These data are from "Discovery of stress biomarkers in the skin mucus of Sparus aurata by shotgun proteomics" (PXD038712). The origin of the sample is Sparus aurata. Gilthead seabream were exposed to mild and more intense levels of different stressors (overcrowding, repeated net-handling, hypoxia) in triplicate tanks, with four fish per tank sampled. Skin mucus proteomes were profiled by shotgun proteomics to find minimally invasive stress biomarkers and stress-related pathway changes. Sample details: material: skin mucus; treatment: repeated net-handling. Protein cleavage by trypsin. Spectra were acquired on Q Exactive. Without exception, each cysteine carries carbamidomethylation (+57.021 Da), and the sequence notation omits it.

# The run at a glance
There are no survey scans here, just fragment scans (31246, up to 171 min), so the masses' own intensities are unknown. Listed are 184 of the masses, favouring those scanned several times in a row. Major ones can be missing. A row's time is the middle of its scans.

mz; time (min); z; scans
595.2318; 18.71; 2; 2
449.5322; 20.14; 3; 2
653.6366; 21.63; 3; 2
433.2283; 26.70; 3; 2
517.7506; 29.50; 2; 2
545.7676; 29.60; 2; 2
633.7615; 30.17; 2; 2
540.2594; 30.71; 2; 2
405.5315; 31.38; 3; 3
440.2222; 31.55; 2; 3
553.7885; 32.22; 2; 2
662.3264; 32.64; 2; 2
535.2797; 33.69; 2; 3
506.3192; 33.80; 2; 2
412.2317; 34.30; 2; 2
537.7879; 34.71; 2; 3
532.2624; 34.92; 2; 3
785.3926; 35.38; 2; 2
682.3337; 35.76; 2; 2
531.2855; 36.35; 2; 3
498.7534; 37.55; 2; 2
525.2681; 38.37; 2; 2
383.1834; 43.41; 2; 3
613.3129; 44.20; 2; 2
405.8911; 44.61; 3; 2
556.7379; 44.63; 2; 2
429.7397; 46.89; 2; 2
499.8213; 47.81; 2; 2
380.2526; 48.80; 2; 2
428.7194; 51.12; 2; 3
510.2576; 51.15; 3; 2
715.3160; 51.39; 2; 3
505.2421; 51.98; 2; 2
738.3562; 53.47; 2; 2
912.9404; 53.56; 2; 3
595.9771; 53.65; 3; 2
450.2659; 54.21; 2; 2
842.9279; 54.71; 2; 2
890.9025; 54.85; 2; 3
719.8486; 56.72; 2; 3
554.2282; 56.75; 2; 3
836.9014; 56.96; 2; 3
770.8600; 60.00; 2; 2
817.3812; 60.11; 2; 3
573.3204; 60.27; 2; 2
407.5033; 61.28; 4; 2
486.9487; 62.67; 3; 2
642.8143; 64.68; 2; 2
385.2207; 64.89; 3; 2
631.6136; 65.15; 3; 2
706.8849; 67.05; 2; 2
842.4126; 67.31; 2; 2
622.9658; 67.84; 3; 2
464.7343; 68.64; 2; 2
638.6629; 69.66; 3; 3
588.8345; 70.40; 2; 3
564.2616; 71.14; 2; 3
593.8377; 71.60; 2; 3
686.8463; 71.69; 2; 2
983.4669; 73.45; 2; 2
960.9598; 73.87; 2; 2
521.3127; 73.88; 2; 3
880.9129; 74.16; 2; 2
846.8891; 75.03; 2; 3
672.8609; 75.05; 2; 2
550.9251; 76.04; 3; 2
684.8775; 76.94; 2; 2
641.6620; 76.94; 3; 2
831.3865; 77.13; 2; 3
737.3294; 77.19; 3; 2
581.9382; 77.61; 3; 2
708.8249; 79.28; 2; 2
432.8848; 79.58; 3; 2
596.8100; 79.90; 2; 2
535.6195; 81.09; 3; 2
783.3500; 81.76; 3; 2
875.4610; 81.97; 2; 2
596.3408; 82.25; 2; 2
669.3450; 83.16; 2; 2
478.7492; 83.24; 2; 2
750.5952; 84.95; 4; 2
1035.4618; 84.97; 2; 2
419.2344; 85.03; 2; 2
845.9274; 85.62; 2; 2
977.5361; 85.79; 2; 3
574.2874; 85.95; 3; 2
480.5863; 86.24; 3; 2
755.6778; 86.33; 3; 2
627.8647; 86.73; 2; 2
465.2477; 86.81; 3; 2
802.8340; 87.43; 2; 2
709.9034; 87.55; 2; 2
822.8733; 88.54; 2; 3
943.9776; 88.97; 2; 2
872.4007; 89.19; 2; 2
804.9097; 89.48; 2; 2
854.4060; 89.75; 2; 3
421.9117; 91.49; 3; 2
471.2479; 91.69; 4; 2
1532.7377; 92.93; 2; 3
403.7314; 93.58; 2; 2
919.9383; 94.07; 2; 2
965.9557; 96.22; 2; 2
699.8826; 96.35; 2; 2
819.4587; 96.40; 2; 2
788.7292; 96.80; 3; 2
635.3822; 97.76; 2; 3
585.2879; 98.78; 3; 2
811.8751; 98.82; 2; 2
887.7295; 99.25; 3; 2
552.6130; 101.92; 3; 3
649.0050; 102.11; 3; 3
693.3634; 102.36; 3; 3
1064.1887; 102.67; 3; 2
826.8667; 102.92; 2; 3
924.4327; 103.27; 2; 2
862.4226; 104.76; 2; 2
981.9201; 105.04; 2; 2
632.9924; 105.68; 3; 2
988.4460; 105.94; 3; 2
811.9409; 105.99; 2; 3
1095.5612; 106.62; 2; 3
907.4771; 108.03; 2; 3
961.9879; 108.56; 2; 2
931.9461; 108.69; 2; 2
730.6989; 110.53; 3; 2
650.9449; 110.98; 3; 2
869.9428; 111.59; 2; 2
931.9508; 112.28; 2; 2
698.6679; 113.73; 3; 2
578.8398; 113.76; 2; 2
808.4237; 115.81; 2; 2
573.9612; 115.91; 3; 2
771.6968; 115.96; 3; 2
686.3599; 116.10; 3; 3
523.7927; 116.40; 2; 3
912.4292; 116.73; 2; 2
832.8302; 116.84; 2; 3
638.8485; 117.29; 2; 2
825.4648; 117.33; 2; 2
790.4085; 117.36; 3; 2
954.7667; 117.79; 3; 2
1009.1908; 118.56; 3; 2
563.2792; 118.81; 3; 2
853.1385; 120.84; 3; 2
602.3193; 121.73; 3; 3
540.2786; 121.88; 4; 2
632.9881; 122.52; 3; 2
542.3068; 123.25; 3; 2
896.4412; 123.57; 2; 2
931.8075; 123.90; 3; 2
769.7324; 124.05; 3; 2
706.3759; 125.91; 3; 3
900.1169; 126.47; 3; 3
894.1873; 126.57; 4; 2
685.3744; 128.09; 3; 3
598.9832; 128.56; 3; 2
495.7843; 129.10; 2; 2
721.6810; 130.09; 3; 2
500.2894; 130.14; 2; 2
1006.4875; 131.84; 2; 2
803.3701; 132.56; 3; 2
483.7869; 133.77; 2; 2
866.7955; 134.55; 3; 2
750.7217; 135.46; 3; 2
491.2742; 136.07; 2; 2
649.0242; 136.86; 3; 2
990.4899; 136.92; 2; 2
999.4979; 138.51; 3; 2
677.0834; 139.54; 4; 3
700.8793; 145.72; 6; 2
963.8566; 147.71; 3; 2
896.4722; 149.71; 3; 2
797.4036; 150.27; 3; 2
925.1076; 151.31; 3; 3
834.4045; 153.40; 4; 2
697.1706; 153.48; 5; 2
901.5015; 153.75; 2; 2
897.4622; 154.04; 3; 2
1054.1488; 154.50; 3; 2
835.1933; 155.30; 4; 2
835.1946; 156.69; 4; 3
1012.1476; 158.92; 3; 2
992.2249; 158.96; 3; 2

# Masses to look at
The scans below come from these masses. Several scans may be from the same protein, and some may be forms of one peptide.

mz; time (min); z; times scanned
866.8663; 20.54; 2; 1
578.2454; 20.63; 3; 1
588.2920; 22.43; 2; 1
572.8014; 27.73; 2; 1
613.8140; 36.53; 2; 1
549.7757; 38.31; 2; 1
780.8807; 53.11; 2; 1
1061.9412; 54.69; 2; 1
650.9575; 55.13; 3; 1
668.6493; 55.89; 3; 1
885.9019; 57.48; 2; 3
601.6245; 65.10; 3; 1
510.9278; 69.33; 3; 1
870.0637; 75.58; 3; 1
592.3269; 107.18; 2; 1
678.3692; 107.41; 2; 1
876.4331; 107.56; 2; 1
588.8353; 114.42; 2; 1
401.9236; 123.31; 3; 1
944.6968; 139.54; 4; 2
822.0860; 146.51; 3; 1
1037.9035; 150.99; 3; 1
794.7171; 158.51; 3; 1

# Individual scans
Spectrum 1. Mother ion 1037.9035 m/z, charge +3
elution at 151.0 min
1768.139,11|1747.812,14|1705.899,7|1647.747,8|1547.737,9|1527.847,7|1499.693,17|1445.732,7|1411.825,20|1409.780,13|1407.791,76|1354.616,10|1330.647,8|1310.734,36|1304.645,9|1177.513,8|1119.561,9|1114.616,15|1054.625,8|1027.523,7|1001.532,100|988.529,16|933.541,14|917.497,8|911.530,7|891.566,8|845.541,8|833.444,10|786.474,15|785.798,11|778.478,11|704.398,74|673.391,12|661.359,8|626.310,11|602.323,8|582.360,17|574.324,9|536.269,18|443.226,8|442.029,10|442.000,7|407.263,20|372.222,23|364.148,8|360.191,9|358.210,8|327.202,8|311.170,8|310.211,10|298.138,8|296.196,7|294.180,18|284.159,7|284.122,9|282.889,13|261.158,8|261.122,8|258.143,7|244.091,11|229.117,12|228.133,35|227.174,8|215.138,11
Identified fragments:
1001.532  y10
1407.791  y14
704.398  y14++
1310.734  y13
407.263  int PPVI
294.180  int PPV
1114.616  y11
933.541  b8
673.391  int PYVTLV
833.444  y8
310.211  int PVI
360.191  int PYV
574.324  int PYVTL
261.158  b2
661.359  y6
358.210  b3
258.143  int GLS
Sequences that fit:
1. LFPYVTLVLTEQNWPPVIPATATGLSQR (confidence 90%)
From: Protein FAM151A (FAM151A, A0A671XTI7)

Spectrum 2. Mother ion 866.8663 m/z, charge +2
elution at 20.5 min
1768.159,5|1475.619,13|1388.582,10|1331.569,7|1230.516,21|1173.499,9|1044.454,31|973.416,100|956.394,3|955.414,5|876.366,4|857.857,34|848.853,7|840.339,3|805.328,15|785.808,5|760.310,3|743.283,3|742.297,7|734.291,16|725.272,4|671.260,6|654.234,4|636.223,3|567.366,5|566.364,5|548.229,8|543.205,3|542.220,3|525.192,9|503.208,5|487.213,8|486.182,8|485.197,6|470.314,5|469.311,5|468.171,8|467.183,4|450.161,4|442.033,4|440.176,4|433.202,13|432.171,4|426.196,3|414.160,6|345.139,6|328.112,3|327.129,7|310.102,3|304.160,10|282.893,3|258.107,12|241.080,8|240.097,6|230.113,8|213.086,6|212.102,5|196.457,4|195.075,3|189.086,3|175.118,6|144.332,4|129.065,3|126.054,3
Identified fragments:
973.416  y9
857.857  precursor-H2O++
1044.454  y10
1230.516  y12
734.291  y6
805.328  y7
1475.619  y15
433.202  y3
258.107  b2
304.160  y2
1388.582  y14
1173.499  y11
241.080  b2-NH3
230.113  a2
548.229  y4
487.213  y9++
486.182  b5-NH3
327.129  b3-H2O
742.297  b8-H2O
1331.569  y13
485.197  b5-H2O
671.260  b7-H2O
175.118  y1
240.097  b2-H2O
345.139  b3
503.208  b5
955.414  y9-H2O
876.366  y8
956.394  y9-NH3
328.112  b3-NH3
129.065  int AG
840.339  b9-NH3
743.283  b8-NH3
542.220  b6-H2O
760.310  b8
426.196  int PAAGE
543.205  b6-NH3
Sequences that fit:
1. QESGTGEAPAAGEDEER (confidence 99%)
From: Density-regulated protein (DENR, A0A671UNI0)

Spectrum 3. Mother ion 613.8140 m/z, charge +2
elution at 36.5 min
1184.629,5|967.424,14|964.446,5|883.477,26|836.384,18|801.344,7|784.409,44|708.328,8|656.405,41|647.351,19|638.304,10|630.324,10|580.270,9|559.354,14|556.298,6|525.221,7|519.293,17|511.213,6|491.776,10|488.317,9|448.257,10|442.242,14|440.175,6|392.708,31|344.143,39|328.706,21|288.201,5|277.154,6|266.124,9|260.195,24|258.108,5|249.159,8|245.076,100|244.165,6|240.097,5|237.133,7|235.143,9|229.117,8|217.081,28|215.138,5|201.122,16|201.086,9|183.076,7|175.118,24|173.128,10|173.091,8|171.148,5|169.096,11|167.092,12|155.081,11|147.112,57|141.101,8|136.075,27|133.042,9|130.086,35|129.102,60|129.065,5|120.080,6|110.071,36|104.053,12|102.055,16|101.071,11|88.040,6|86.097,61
Identified fragments:
245.076  b2
86.097  imm. L/I
129.102  y1-H2O
147.112  y1
784.409  y7
344.143  b3
110.071  imm. H
130.086  y1-NH3
392.708  y7++
217.081  a2
883.477  y8
260.195  y2
647.351  y6
836.384  b8
519.293  y5
102.055  imm. E
201.122  int EV-CO
967.424  b9
442.242  y8++
104.053  imm. M
101.071  imm. Q
448.257  y4
630.324  y6-NH3
491.776  y9++
266.124  int HQ
580.270  b5
708.328  b6
229.117  int EV
237.133  int VH
88.040  a1
556.298  y10++
129.065  int AG
Sequences that fit:
1. DEVVHQAGMLK (confidence 99%)
From: Arp2/3 complex 34 kDa subunit (ARPC2, A0A671WW86)

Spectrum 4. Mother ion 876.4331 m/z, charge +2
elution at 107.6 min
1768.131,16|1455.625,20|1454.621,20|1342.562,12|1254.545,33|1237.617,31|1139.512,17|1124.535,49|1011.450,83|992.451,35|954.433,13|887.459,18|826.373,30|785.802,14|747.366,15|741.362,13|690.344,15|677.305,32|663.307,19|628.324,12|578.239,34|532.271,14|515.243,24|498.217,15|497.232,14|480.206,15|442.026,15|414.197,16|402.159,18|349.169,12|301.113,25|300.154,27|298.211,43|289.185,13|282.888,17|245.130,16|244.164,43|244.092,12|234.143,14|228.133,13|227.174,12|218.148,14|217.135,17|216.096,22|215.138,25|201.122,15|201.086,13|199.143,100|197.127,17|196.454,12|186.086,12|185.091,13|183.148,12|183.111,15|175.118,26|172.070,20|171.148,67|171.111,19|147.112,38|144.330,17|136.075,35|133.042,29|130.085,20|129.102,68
Identified fragments:
1011.450  y9
129.102  y1-H2O
1124.535  y10
147.112  y1
136.075  imm. Y
1237.617  y11
826.373  y7
300.154  int GEL
301.113  int NGE
215.138  b2
515.243  b5
130.085  y1-NH3
663.307  y6
402.159  int TNGE
197.127  b2-H2O
414.197  int NGEL
201.122  y2-NH3
498.217  b5-NH3
497.232  b5-H2O
532.271  y5
218.148  y2
289.185  y3
954.433  y8
628.324  b6
Sequences that fit:
1. ITNGELLGQYMQDAAK (confidence 99%)
From: Endophilin-B1 (SH3GLB2, A0A671UE04)

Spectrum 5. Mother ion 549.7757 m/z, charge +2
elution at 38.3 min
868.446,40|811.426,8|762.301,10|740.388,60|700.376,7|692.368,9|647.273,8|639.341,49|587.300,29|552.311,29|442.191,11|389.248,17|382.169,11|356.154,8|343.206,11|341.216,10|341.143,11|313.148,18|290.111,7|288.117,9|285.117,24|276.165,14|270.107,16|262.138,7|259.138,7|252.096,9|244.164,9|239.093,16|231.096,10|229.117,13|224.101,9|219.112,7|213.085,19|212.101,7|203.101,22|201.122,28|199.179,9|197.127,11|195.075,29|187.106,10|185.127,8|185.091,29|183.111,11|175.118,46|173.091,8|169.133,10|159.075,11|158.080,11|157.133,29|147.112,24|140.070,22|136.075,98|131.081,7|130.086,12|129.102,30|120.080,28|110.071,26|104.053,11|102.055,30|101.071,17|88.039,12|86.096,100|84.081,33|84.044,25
Identified fragments:
86.096  imm. L/I
136.075  imm. Y
740.388  y6
639.341  y5
175.118  y1
868.446  y8
102.055  a1
552.311  y4
84.044  imm. E-H2O
203.101  a2
213.085  b2-H2O
389.248  y3
270.107  b3-H2O
276.165  y2
442.191  b5-H2O
159.075  int TG
341.143  b4-H2O
231.096  b2
288.117  b3
173.091  int AT
811.426  y7
259.138  y2-NH3
131.081  int TG-CO
Sequences that fit:
1. ETGATSYLTR (confidence 99%)
From: Tripeptidyl-peptidase 2 (TPP2, A0A671TKE1)

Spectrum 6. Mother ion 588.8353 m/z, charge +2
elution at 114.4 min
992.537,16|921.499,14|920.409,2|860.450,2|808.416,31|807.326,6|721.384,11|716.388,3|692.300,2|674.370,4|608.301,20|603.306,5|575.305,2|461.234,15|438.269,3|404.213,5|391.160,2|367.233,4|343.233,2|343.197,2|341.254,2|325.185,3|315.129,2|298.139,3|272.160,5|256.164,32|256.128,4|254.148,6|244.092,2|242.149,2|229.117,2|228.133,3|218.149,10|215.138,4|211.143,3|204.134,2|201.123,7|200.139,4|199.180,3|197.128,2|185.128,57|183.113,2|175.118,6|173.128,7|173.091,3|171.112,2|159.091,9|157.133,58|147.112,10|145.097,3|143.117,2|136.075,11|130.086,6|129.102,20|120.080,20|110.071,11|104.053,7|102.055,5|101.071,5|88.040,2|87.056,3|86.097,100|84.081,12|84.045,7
Identified fragments:
86.097  imm. L/I
157.133  a2
185.128  b2
256.164  b3
808.416  y8
608.301  y6
129.102  y1-H2O
120.080  imm. F
992.537  y10
461.234  y5
921.499  y9
84.081  imm. K-NH3
721.384  y7
147.112  y1
218.149  y2
201.123  y2-NH3
84.045  imm. E-H2O
130.086  y1-NH3
254.148  int ALS-H2O
102.055  imm. E
404.213  y4
272.160  int ALS
200.139  y2-H2O
438.269  b5-H2O
391.160  int FGGE
244.092  int GGE
315.129  int GGEA
Sequences that fit:
1. ALALSLFGGEAK (confidence 99%)
From: DNA replication licensing factor MCM2 (MCM2, A0A671WCC9)

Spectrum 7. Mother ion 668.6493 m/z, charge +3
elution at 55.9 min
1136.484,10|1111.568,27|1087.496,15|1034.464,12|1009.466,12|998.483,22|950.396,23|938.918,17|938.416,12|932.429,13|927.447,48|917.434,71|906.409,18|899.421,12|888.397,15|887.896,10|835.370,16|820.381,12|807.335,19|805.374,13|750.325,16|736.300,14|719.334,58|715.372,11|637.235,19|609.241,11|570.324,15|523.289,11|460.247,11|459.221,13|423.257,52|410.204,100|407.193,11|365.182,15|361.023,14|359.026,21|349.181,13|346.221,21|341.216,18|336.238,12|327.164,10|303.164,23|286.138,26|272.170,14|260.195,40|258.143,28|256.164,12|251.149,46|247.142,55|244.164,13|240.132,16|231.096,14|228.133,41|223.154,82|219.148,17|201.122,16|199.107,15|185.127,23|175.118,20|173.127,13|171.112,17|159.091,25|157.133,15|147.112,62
Identified fragments:
917.434  y8
147.112  y1
719.334  y6
258.143  y2-H2O
286.138  int TPS
938.918  y16++ M+1
750.325  b6
888.397  y15++ M+1
1087.496  b9
932.429  b8-H2O
459.221  y8++
820.381  y7
899.421  y8-H2O
938.416  y16++
407.193  y3
887.896  y15++
Sequences that fit:
1. KTEEFDLSHPTPSQMEK (confidence 99%)
From: Tripeptidyl-peptidase 2 (TPP2, A0A671TKE1)

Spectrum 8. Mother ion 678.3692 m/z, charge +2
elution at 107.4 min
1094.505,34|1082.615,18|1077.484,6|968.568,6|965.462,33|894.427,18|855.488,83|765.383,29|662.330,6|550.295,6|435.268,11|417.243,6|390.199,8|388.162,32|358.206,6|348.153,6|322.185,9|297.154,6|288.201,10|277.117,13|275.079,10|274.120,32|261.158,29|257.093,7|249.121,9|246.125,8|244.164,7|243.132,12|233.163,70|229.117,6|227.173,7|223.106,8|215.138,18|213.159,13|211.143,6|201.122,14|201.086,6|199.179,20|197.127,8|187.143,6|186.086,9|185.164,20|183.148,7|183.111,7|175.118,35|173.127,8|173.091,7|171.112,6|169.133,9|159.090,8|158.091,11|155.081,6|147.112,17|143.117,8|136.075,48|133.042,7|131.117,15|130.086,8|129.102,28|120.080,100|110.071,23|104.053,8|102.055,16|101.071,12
Identified fragments:
855.488  y7
175.118  y1
274.120  b2
388.162  b3
1082.615  y9
102.055  imm. E
158.091  y1-NH3
288.201  y2
246.125  a2
133.042  imm. C(cam)
968.568  y8
417.243  y3
Sequences that fit:
1. ICNLPLVEEIR (confidence 99%)
From: DNA replication licensing factor MCM2 (MCM2, A0A671WCC9)
Likely also present: LFEAESQDLFR (2+, m/z 677.84): b2 261.158, y2 322.185, b3 390.199, y3 435.268, y4 550.295, y6 765.383, y7 894.427, y8 965.462, y9 1094.505

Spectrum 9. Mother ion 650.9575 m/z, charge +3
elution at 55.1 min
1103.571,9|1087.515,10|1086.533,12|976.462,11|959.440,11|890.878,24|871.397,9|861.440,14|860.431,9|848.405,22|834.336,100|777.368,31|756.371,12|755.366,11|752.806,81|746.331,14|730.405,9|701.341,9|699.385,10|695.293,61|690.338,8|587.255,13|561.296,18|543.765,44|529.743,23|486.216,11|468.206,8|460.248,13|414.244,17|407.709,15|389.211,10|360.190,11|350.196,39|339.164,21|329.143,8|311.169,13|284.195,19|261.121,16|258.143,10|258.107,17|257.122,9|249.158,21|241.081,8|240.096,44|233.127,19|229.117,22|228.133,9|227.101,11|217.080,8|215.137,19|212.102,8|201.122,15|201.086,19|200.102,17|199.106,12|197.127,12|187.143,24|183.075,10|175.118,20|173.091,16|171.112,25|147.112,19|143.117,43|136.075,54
Identified fragments:
834.336  y14++
752.806  y13++
695.293  y12++
136.075  imm. Y
143.117  a2
350.196  y6++
171.112  b2
890.878  y15++
529.743  y9++
175.118  y1
284.195  b3
414.244  y4
407.709  y7++
587.255  y10++
699.385  y6
217.080  int SE
Sequences that fit:
1. GLLYDSEDEDDERPAAR (confidence 99%)
From: DNA replication licensing factor MCM2 (MCM2, A0A671WCC9)
Likely also present: EQVEPYVQQASETANQK (3+, m/z 650.31): y1 147.112, b2 258.107, y3 389.211, y4 460.248, b4 486.216, y5 561.296, y6 690.338, b6 746.331, y7 777.368, y8 848.405, y9 976.462

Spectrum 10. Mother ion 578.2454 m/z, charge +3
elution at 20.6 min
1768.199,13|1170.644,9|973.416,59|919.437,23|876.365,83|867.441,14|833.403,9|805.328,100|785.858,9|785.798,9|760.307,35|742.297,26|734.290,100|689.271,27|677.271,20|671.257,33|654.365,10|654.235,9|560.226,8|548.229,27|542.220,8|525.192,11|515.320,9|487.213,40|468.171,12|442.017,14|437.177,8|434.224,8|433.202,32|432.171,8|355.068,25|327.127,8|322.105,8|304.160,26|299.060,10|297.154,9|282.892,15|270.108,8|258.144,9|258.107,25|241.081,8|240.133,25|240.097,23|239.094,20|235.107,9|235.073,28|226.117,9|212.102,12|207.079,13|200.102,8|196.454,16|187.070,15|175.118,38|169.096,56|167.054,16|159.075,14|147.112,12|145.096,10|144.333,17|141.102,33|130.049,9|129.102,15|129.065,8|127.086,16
Same neutral mass as scan 2, in a different charge state and at about the same time. Recurring here: that scan's y2, y3, y4, y6, y7, y8, y9 and y9++.
Identified fragments:
734.290  y6
805.328  y7
876.365  y8
973.416  y9
169.096  int AP
487.213  y9++
175.118  y1
760.307  b8
671.257  b7-H2O
141.102  int AP-CO
433.202  y3
548.229  y4
689.271  b7
304.160  y2
742.297  b8-H2O
240.133  int APA
258.107  b2
240.097  b2-H2O
677.271  y5
187.070  int GE
159.075  int GT
297.154  int PAAG
560.226  b6
241.081  b2-NH3
542.220  b6-H2O
200.102  int AAG
327.127  b3-H2O
129.065  int AG
Sequences that fit:
1. QESGTGEAPAAGEDEER (confidence 99%)
From: Density-regulated protein (DENR, A0A671UNI0)

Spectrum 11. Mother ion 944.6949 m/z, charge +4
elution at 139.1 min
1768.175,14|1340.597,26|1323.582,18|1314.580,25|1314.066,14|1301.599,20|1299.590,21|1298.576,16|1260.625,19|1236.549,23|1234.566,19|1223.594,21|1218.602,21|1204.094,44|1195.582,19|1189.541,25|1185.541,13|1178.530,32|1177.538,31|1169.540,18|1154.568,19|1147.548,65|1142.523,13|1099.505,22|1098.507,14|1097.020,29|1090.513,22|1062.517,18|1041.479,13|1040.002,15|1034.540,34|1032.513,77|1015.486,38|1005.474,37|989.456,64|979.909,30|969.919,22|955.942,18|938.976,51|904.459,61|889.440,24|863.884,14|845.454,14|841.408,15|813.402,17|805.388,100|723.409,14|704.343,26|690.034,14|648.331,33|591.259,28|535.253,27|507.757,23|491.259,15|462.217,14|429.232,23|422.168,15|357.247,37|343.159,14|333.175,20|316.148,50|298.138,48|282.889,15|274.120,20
Identified fragments:
989.456  y8
1005.474  b19++
1177.538  y10
535.253  y4
1340.597  y11
1090.513  y9
1218.602  b23++
1154.568  b22++
955.942  b18++
1323.582  y11-NH3
422.168  y3
841.408  b15++
Sequences that fit:
1. KPEFIHMSPGVQMQAGGDVLGQQYSTPEEVLCDK (confidence 90%)
From: Uridine 5'-monophosphate synthase (UMPS, A0A671V2M7)

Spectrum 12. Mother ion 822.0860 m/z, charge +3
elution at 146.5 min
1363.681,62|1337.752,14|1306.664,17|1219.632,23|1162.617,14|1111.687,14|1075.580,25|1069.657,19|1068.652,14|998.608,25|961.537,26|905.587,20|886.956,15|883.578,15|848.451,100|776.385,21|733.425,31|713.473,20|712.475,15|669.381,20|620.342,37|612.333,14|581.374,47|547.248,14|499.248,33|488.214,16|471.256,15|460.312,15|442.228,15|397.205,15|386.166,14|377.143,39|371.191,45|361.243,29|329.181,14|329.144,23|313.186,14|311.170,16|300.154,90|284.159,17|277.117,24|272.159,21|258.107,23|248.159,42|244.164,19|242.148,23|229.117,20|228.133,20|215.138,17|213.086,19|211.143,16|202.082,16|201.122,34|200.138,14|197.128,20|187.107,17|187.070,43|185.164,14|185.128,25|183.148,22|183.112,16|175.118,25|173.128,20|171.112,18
Identified fragments:
848.451  y7
300.154  b3
1363.681  y13
371.191  b4
187.070  b2
248.159  y2
377.143  int FND
620.342  y5
201.122  int DL-CO
499.248  b6
733.425  y6
361.243  y3
961.537  y8
185.128  int AI
1075.580  y9
242.148  int AGI
1219.632  y11
272.159  a3
228.133  int NI
197.128  int IT-H2O
229.117  int DL
171.112  int GI
1306.664  y12
215.138  int IT
202.082  int SN
488.214  int DLCV
442.228  b5
460.312  y4
471.256  a6
1162.617  y10
313.186  int IAAG
200.138  int NI-CO
612.333  b7
Sequences that fit:
1. DAIAAGIFNDLGSGSNIDLCVITK (confidence 99%)
From: Proteasome subunit beta (PSMB7, A0A671XMX3)

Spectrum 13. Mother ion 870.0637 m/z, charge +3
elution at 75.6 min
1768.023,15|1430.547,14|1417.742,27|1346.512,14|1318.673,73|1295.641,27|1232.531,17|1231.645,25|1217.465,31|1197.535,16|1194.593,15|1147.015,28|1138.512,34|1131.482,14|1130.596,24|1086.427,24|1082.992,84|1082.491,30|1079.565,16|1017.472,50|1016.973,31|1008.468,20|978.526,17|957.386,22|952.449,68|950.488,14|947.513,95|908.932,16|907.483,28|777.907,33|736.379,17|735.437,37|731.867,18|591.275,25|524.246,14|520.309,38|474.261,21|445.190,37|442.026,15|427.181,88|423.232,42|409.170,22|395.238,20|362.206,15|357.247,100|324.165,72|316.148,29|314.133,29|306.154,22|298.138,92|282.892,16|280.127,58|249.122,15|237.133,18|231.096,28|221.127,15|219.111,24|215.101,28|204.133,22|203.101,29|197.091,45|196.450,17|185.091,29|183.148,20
Identified fragments:
357.247  y3
947.513  y8
298.138  b3-H2O
427.181  b4-H2O
952.449  y18++
1017.472  y19++ M+1
197.091  b2-H2O
520.309  y4
735.437  y6
445.190  b4
1016.973  y19++
1082.491  y20++
185.091  int TT-H2O
203.101  int TT
316.148  b3
215.101  b2
1147.015  y21++
231.096  int TE
591.275  int PDSKY
474.261  y8++
908.932  y17++
1197.535  y22++
Sequences that fit:
1. [+42.0106]-ATTEMESGSSDHGTLDPDSKYPLK (confidence 90%)
From: Density-regulated protein (DENR, A0A671UNI0)
Likely also present: VSHVSTGGGASLELLEGK (2+, m/z 870.96): y2 204.133, b3 324.165, b4 423.232, y12 1130.596, y13 1231.645, y14 1318.673, y15 1417.742

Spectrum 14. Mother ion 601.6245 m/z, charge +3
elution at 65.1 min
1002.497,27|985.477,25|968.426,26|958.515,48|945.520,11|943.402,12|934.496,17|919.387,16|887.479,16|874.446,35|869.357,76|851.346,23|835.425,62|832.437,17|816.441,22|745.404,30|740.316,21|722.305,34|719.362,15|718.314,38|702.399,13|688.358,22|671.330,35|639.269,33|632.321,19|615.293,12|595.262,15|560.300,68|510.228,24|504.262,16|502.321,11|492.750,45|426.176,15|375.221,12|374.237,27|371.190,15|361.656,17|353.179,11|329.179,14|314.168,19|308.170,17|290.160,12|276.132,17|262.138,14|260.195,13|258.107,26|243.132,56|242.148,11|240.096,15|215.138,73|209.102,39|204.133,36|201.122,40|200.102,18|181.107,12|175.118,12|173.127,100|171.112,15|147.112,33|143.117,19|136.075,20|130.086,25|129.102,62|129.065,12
Identified fragments:
869.357  b8
560.300  y6
835.425  y8
129.102  y1-H2O
209.102  b2
204.133  y2
671.330  y7-NH3
722.305  b7-H2O
147.112  y1
639.269  b6
374.237  y4
968.426  b9
130.086  y1-NH3
510.228  b5
851.346  b8-H2O
688.358  y7
740.316  b7
361.656  b7-H2O++
308.170  b3
934.496  y9
426.176  b8-H2O++
181.107  a2
290.160  b3-H2O
Sequences that fit:
1. HAVSDETEVFQGEGLGK (confidence 99%)
From: Ecm29 proteasome adaptor and scaffold (ECPAS, A0A671YGC5)
Likely also present: LEAANAELELK (2+, m/z 600.83): b2 243.132, y2 260.195, b3 314.168, y4 502.321, y6 702.399, y7 816.441, y8 887.479, y9 958.515

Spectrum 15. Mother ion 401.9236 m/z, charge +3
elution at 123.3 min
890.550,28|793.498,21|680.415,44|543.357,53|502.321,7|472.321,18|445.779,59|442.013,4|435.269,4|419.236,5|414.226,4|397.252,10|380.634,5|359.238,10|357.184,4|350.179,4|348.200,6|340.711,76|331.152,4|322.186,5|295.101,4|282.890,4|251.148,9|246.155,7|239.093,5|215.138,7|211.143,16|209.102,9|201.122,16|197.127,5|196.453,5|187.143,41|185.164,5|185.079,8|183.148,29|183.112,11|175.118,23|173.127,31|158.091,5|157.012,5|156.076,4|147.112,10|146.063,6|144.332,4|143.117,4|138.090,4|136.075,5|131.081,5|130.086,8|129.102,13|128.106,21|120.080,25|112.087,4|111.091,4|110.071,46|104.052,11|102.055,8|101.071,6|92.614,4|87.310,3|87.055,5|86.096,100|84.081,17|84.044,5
Identified fragments:
86.096  imm. L/I
340.711  y6++
445.779  y8++
543.357  y5
110.071  imm. H
680.415  y6
187.143  int TL-CO
173.127  a2
183.148  int LP-CO
890.550  y8
175.118  y1
793.498  y7
472.321  y4
201.122  b2
211.143  int LP
183.112  b2-H2O
359.238  y3
397.252  y7++
209.102  int HA
251.148  int LH
215.138  int TL
502.321  y9++
246.155  y2
348.200  int PLH
158.091  y1-NH3
322.186  int LHA
419.236  int PLHA
197.127  int TL-H2O
112.087  imm. R-NH3
435.269  int LHAL
Sequences that fit:
1. VTLPLHALLAR (confidence 99%)
From: Protein FAM151A (FAM151A, A0A671XTI7)

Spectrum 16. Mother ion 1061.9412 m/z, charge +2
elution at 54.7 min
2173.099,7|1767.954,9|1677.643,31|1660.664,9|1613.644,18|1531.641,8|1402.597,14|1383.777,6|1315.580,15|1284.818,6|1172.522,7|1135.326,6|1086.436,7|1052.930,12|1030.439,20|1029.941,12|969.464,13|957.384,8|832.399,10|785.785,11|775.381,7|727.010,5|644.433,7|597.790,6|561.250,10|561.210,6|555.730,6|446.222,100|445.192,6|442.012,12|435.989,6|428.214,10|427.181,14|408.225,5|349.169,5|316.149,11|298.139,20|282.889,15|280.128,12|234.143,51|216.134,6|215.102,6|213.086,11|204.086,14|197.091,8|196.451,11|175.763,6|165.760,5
Relative to scan 13, the neutral mass is about 485.30 Da lighter. Shared peaks include scan 13's b2, b3 and b4.
Identified fragments:
446.222  y4
234.143  y2
1677.643  b16
1030.439  precursor-CH4SO++ M+1
298.139  b3-H2O
1613.644  b16-CH4SO
1315.580  y13
1402.597  y14
427.181  b4-H2O
969.464  y9
1052.930  precursor-H2O++
1029.941  precursor-CH4SO++
316.149  b3
213.086  int DP
561.250  y5
832.399  y8
428.214  y4-H2O
1660.664  y16-H2O
1531.641  y15
197.091  b2-H2O
775.381  y7
215.102  b2
445.192  b4
216.134  y2-H2O
349.169  y3
Sequences that fit:
1. [+42.0106]-ATTEM[+15.9949]ESGSSDHGTLDPDSK (confidence 99%)
From: Density-regulated protein (DENR, A0A671UNI0)

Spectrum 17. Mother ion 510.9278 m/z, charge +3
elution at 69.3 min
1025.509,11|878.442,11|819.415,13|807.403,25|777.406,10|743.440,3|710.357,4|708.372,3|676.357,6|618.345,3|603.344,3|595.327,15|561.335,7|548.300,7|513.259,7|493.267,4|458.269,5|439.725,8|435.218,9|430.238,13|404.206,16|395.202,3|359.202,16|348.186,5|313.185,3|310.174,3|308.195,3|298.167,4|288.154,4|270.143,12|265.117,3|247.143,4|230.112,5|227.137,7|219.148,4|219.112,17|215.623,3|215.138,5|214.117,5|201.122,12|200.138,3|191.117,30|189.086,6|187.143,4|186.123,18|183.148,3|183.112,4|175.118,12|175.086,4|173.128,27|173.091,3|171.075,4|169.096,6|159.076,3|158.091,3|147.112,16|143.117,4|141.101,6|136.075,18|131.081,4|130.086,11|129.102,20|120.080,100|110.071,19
Identified fragments:
120.080  imm. F
191.117  a2
173.128  int TV-CO
807.403  y7
110.071  imm. H
219.112  b2
359.202  y3
404.206  y7++
595.327  y5
175.118  y1
201.122  int TV
270.143  int STV-H2O
878.442  y8
1025.509  y9
435.218  int STVF
439.725  y8++
513.259  y9++
141.101  int AP-CO
189.086  int ST
169.096  int AP
458.269  y4
298.167  y5++
131.081  int AS-CO
247.143  int VF
219.148  int VF-CO
171.075  int ST-H2O
183.112  int TV-H2O
288.154  int STV
710.357  y6
159.076  int AS
395.202  y7-H2O++
158.091  y1-NH3
Sequences that fit:
1. FASTVFAPDHVPSR (confidence 99%)
From: Ecm29 proteasome adaptor and scaffold (ECPAS, A0A671YGC5)

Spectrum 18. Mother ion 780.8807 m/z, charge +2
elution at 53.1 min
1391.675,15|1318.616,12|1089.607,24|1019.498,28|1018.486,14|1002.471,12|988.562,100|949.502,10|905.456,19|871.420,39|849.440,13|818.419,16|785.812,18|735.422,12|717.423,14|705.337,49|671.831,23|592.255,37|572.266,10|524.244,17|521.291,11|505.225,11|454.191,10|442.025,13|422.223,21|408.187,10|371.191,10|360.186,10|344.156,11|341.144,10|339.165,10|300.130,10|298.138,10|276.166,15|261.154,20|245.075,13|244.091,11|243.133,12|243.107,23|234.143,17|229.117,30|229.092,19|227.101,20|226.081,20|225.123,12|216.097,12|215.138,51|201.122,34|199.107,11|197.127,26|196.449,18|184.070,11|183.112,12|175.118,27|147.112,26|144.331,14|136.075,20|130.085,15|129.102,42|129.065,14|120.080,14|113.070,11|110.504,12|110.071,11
Identified fragments:
215.138  a2
705.337  y6
129.102  y1-H2O
592.255  y5
1019.498  y9
147.112  y1
261.154  y2
905.456  y8
524.244  b5-H2O
818.419  y7
130.085  y1-NH3
225.123  b2-H2O
243.133  b2
1002.471  y9-NH3
1318.616  y12
505.225  y4
300.130  int NNA
339.165  b3-H2O
454.191  b4-NH3
Sequences that fit:
1. EINNANSILSDENK (confidence 99%)
From: DnaJ (Hsp40) homolog, subfamily C, member 5 gamma b (dnajc5gb, A0A671WBH6)

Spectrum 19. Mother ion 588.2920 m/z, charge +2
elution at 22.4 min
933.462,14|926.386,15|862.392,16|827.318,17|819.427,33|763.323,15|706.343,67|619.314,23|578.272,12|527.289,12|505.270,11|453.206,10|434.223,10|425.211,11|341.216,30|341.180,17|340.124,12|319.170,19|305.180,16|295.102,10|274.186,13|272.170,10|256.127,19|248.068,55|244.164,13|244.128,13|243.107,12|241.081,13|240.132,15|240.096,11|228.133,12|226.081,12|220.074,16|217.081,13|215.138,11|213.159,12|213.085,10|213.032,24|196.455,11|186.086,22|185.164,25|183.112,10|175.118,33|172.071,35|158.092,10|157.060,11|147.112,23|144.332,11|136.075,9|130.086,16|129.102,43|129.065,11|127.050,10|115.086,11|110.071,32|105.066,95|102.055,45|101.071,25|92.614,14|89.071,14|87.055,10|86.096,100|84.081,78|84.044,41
Identified fragments:
86.096  imm. L/I
706.343  y7
172.071  b2
175.118  y1
819.427  y8
619.314  y6
319.170  y3
933.462  y9
244.128  int VSG
226.081  b3-NH3
340.124  b4-NH3
243.107  b3
505.270  y5
158.092  y1-NH3
453.206  b5-NH3
87.055  imm. N
Sequences that fit:
1. GNANLSNSVSGR (confidence 99%)
From: GRB10 interacting GYF protein 2 (GIGYF2, A0A671Z0I3)
Likely also present: SCVDMM[+15.9949]EGTK (2+, m/z 587.23): y1 147.112, b2 248.068, y3 305.180, y4 434.223, y7 827.318, y8 926.386

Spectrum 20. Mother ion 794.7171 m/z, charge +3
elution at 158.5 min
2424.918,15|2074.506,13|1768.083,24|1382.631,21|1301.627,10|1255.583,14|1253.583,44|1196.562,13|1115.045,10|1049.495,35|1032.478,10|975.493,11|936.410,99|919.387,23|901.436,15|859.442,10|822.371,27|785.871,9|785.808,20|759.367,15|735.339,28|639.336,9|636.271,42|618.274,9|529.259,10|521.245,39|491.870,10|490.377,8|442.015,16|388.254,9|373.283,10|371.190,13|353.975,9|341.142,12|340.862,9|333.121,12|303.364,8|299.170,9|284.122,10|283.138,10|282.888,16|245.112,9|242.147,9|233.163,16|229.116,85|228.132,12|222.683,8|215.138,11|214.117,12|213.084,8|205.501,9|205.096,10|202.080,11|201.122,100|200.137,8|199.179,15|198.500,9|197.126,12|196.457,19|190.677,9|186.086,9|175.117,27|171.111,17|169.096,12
Identified fragments:
201.122  a2
936.410  y8
229.116  b2
1253.583  y11
636.271  y5
521.245  y4
1049.495  y9
735.339  y6
822.371  y7
175.117  y1
919.387  y8-NH3
1382.631  y12
171.111  int VA
759.367  b7
901.436  b9
371.190  int AAVE
1196.562  y10
214.117  int VN
228.132  int IN
333.121  int NSM
202.080  int NS
1032.478  y9-NH3
205.096  int GF
529.259  b5
242.147  int VAA
200.137  int IN-CO
Sequences that fit:
1. DIVNSMVAAVEGFINSVDSQMR (confidence 99%)
From: Pleckstrin homology and RhoGEF domain containing G5 (PLEKHG5, A0A671TZZ1)

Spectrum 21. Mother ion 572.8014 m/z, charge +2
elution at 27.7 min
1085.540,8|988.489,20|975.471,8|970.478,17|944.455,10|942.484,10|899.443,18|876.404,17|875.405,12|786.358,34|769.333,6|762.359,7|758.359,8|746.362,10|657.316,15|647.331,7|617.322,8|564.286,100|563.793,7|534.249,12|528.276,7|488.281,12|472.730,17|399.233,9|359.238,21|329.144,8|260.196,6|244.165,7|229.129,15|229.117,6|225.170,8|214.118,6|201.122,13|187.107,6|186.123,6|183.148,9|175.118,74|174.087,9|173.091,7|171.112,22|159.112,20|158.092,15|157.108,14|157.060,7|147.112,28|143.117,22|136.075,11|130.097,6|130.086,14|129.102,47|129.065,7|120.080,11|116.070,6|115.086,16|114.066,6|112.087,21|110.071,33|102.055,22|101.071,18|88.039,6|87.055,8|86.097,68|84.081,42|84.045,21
Identified fragments:
564.286  precursor-NH3++
175.118  y1
86.097  imm. L/I
786.358  b6
102.055  imm. E
359.238  y3
112.087  imm. R-NH3
84.045  imm. E-H2O
988.489  y8
899.443  b7
970.478  b8
158.092  y1-NH3
657.316  b5
229.129  y2-NH3
157.108  y1-H2O
488.281  y4
875.405  y7
942.484  a8
746.362  y6
399.233  b3
758.359  a6
617.322  y5
563.793  precursor-H2O++
528.276  b4
769.333  b6-NH3
Sequences that fit:
1. RLEEEELAR (confidence 99%)
From: GRB10 interacting GYF protein 2 (GIGYF2, A0A671Z0I3)

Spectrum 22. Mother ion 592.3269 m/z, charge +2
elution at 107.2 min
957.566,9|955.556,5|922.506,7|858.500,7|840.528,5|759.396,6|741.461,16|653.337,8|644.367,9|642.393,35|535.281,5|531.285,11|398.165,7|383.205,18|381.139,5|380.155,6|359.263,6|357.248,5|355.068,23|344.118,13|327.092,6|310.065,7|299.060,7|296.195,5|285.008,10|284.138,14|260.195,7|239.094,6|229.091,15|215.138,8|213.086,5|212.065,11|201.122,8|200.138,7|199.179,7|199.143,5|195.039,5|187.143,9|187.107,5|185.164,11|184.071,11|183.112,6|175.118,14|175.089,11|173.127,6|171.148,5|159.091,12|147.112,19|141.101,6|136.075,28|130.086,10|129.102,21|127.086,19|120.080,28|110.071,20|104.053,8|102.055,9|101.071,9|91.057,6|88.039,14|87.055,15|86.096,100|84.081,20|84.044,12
Identified fragments:
86.096  imm. L/I
642.393  y5
129.102  y1-H2O
84.081  imm. K-NH3
147.112  y1
383.205  int VPW
741.461  y6
87.055  a1
229.091  b2
88.039  imm. D
344.118  b3
159.091  imm. W
212.065  b2-NH3
130.086  y1-NH3
260.195  y2
359.263  y3
327.092  b3-NH3
955.556  y8
840.528  y7
296.195  int VVP
Sequences that fit:
1. NNDVVPWVLK (confidence 99%)
From: Ecm29 proteasome adaptor and scaffold (ECPAS, A0A671YGC5)

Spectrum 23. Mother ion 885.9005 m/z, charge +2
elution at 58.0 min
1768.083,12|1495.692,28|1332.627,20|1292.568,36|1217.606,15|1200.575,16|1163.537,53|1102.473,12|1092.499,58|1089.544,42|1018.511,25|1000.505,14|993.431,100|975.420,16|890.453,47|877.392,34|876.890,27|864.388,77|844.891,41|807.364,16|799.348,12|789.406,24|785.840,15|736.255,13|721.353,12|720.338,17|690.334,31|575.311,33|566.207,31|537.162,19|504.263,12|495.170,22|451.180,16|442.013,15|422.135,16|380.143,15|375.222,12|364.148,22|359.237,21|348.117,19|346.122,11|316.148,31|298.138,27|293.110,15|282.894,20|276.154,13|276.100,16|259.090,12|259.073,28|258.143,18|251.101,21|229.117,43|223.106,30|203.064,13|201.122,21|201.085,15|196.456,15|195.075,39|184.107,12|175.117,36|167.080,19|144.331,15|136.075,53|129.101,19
Identified fragments:
993.431  y9
864.388  y8
1092.499  y10
1163.537  y11
136.075  imm. Y
229.117  b2
1292.568  y12
877.392  precursor-H2O++ M+1
316.148  b3
223.106  int SY-CO
876.890  precursor-H2O++
298.138  b3-H2O
364.148  int YEA
495.170  int DSYE
201.122  a2
251.101  int SY
129.101  y1-H2O
258.143  y2-H2O
720.338  y6
807.364  y7
451.180  int SYEA
975.420  y9-H2O
293.110  int YE
201.085  int EA
380.143  int SYE
203.064  int DS
276.154  y2
504.263  y4
259.090  int EE
375.222  y3
346.122  int SEE
Sequences that fit:
1. IDSYEAVEGSSEEVEK (confidence 99%)
From: Pleckstrin homology and RhoGEF domain containing G5 (PLEKHG5, A0A671TZZ1)

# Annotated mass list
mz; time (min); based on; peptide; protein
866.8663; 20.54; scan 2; QESGTGEAPAAGEDEER; DENR
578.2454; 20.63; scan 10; QESGTGEAPAAGEDEER; DENR
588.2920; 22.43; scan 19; GNANLSNSVSGR; GIGYF2
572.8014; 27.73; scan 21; RLEEEELAR; GIGYF2
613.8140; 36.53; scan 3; DEVVHQAGMLK; ARPC2
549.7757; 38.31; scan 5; ETGATSYLTR; TPP2
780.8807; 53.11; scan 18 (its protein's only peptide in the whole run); EINNANSILSDENK; dnajc5gb (rests on one peptide)
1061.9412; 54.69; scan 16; [+42.0106]-ATTEM[+15.9949]ESGSSDHGTLDPDSK; DENR
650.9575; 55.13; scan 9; GLLYDSEDEDDERPAAR; MCM2
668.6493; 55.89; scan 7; KTEEFDLSHPTPSQMEK; TPP2
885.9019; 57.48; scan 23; IDSYEAVEGSSEEVEK; PLEKHG5
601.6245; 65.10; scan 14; HAVSDETEVFQGEGLGK; ECPAS
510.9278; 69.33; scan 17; FASTVFAPDHVPSR; ECPAS
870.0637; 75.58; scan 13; [+42.0106]-ATTEMESGSSDHGTLDPDSKYPLK; DENR
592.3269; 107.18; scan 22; NNDVVPWVLK; ECPAS
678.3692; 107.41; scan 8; ICNLPLVEEIR; MCM2
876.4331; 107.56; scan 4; ITNGELLGQYMQDAAK; SH3GLB2
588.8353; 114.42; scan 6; ALALSLFGGEAK; MCM2
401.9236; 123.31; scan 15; VTLPLHALLAR; FAM151A
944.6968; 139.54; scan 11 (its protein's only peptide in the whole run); KPEFIHMSPGVQMQAGGDVLGQQYSTPEEVLCDK; UMPS (rests on one peptide)
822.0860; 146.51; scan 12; DAIAAGIFNDLGSGSNIDLCVITK; PSMB7
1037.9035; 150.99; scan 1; LFPYVTLVLTEQNWPPVIPATATGLSQR; FAM151A
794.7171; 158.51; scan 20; DIVNSMVAAVEGFINSVDSQMR; PLEKHG5

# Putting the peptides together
- Scans 1 and 15: 2 peptides of Protein FAM151A (FAM151A, A0A671XTI7). These scans cover residues 158-168 and 389-416 of its 483 residues.
- Scans 2, 10, 13 and 16: 3 peptides of Density-regulated protein (DENR, A0A671UNI0). These scans cover residues 2-25 and 72-88 of its 190 residues.
- Scans 5 and 7: 2 peptides of Tripeptidyl-peptidase 2 (TPP2, A0A671TKE1). These scans cover residues 20-29 and 152-168 of its 1335 residues.
- Scans 6, 8 and 9: 3 peptides of DNA replication licensing factor MCM2 (MCM2, A0A671WCC9). These scans cover residues 121-137, 275-285 and 484-495 of its 890 residues.
- Scans 14, 17 and 22: 3 peptides of Ecm29 proteasome adaptor and scaffold (ECPAS, A0A671YGC5). These scans cover residues 520-533, 953-962 and 1058-1074 of its 1857 residues.
- Scans 19 and 21: 2 peptides of GRB10 interacting GYF protein 2 (GIGYF2, A0A671Z0I3). These scans cover residues 836-844 and 1163-1174 of its 1353 residues.
- Scans 20 and 23: 2 peptides of Pleckstrin homology and RhoGEF domain containing G5 (PLEKHG5, A0A671TZZ1). These scans cover residues 572-593 and 608-623 of its 1003 residues.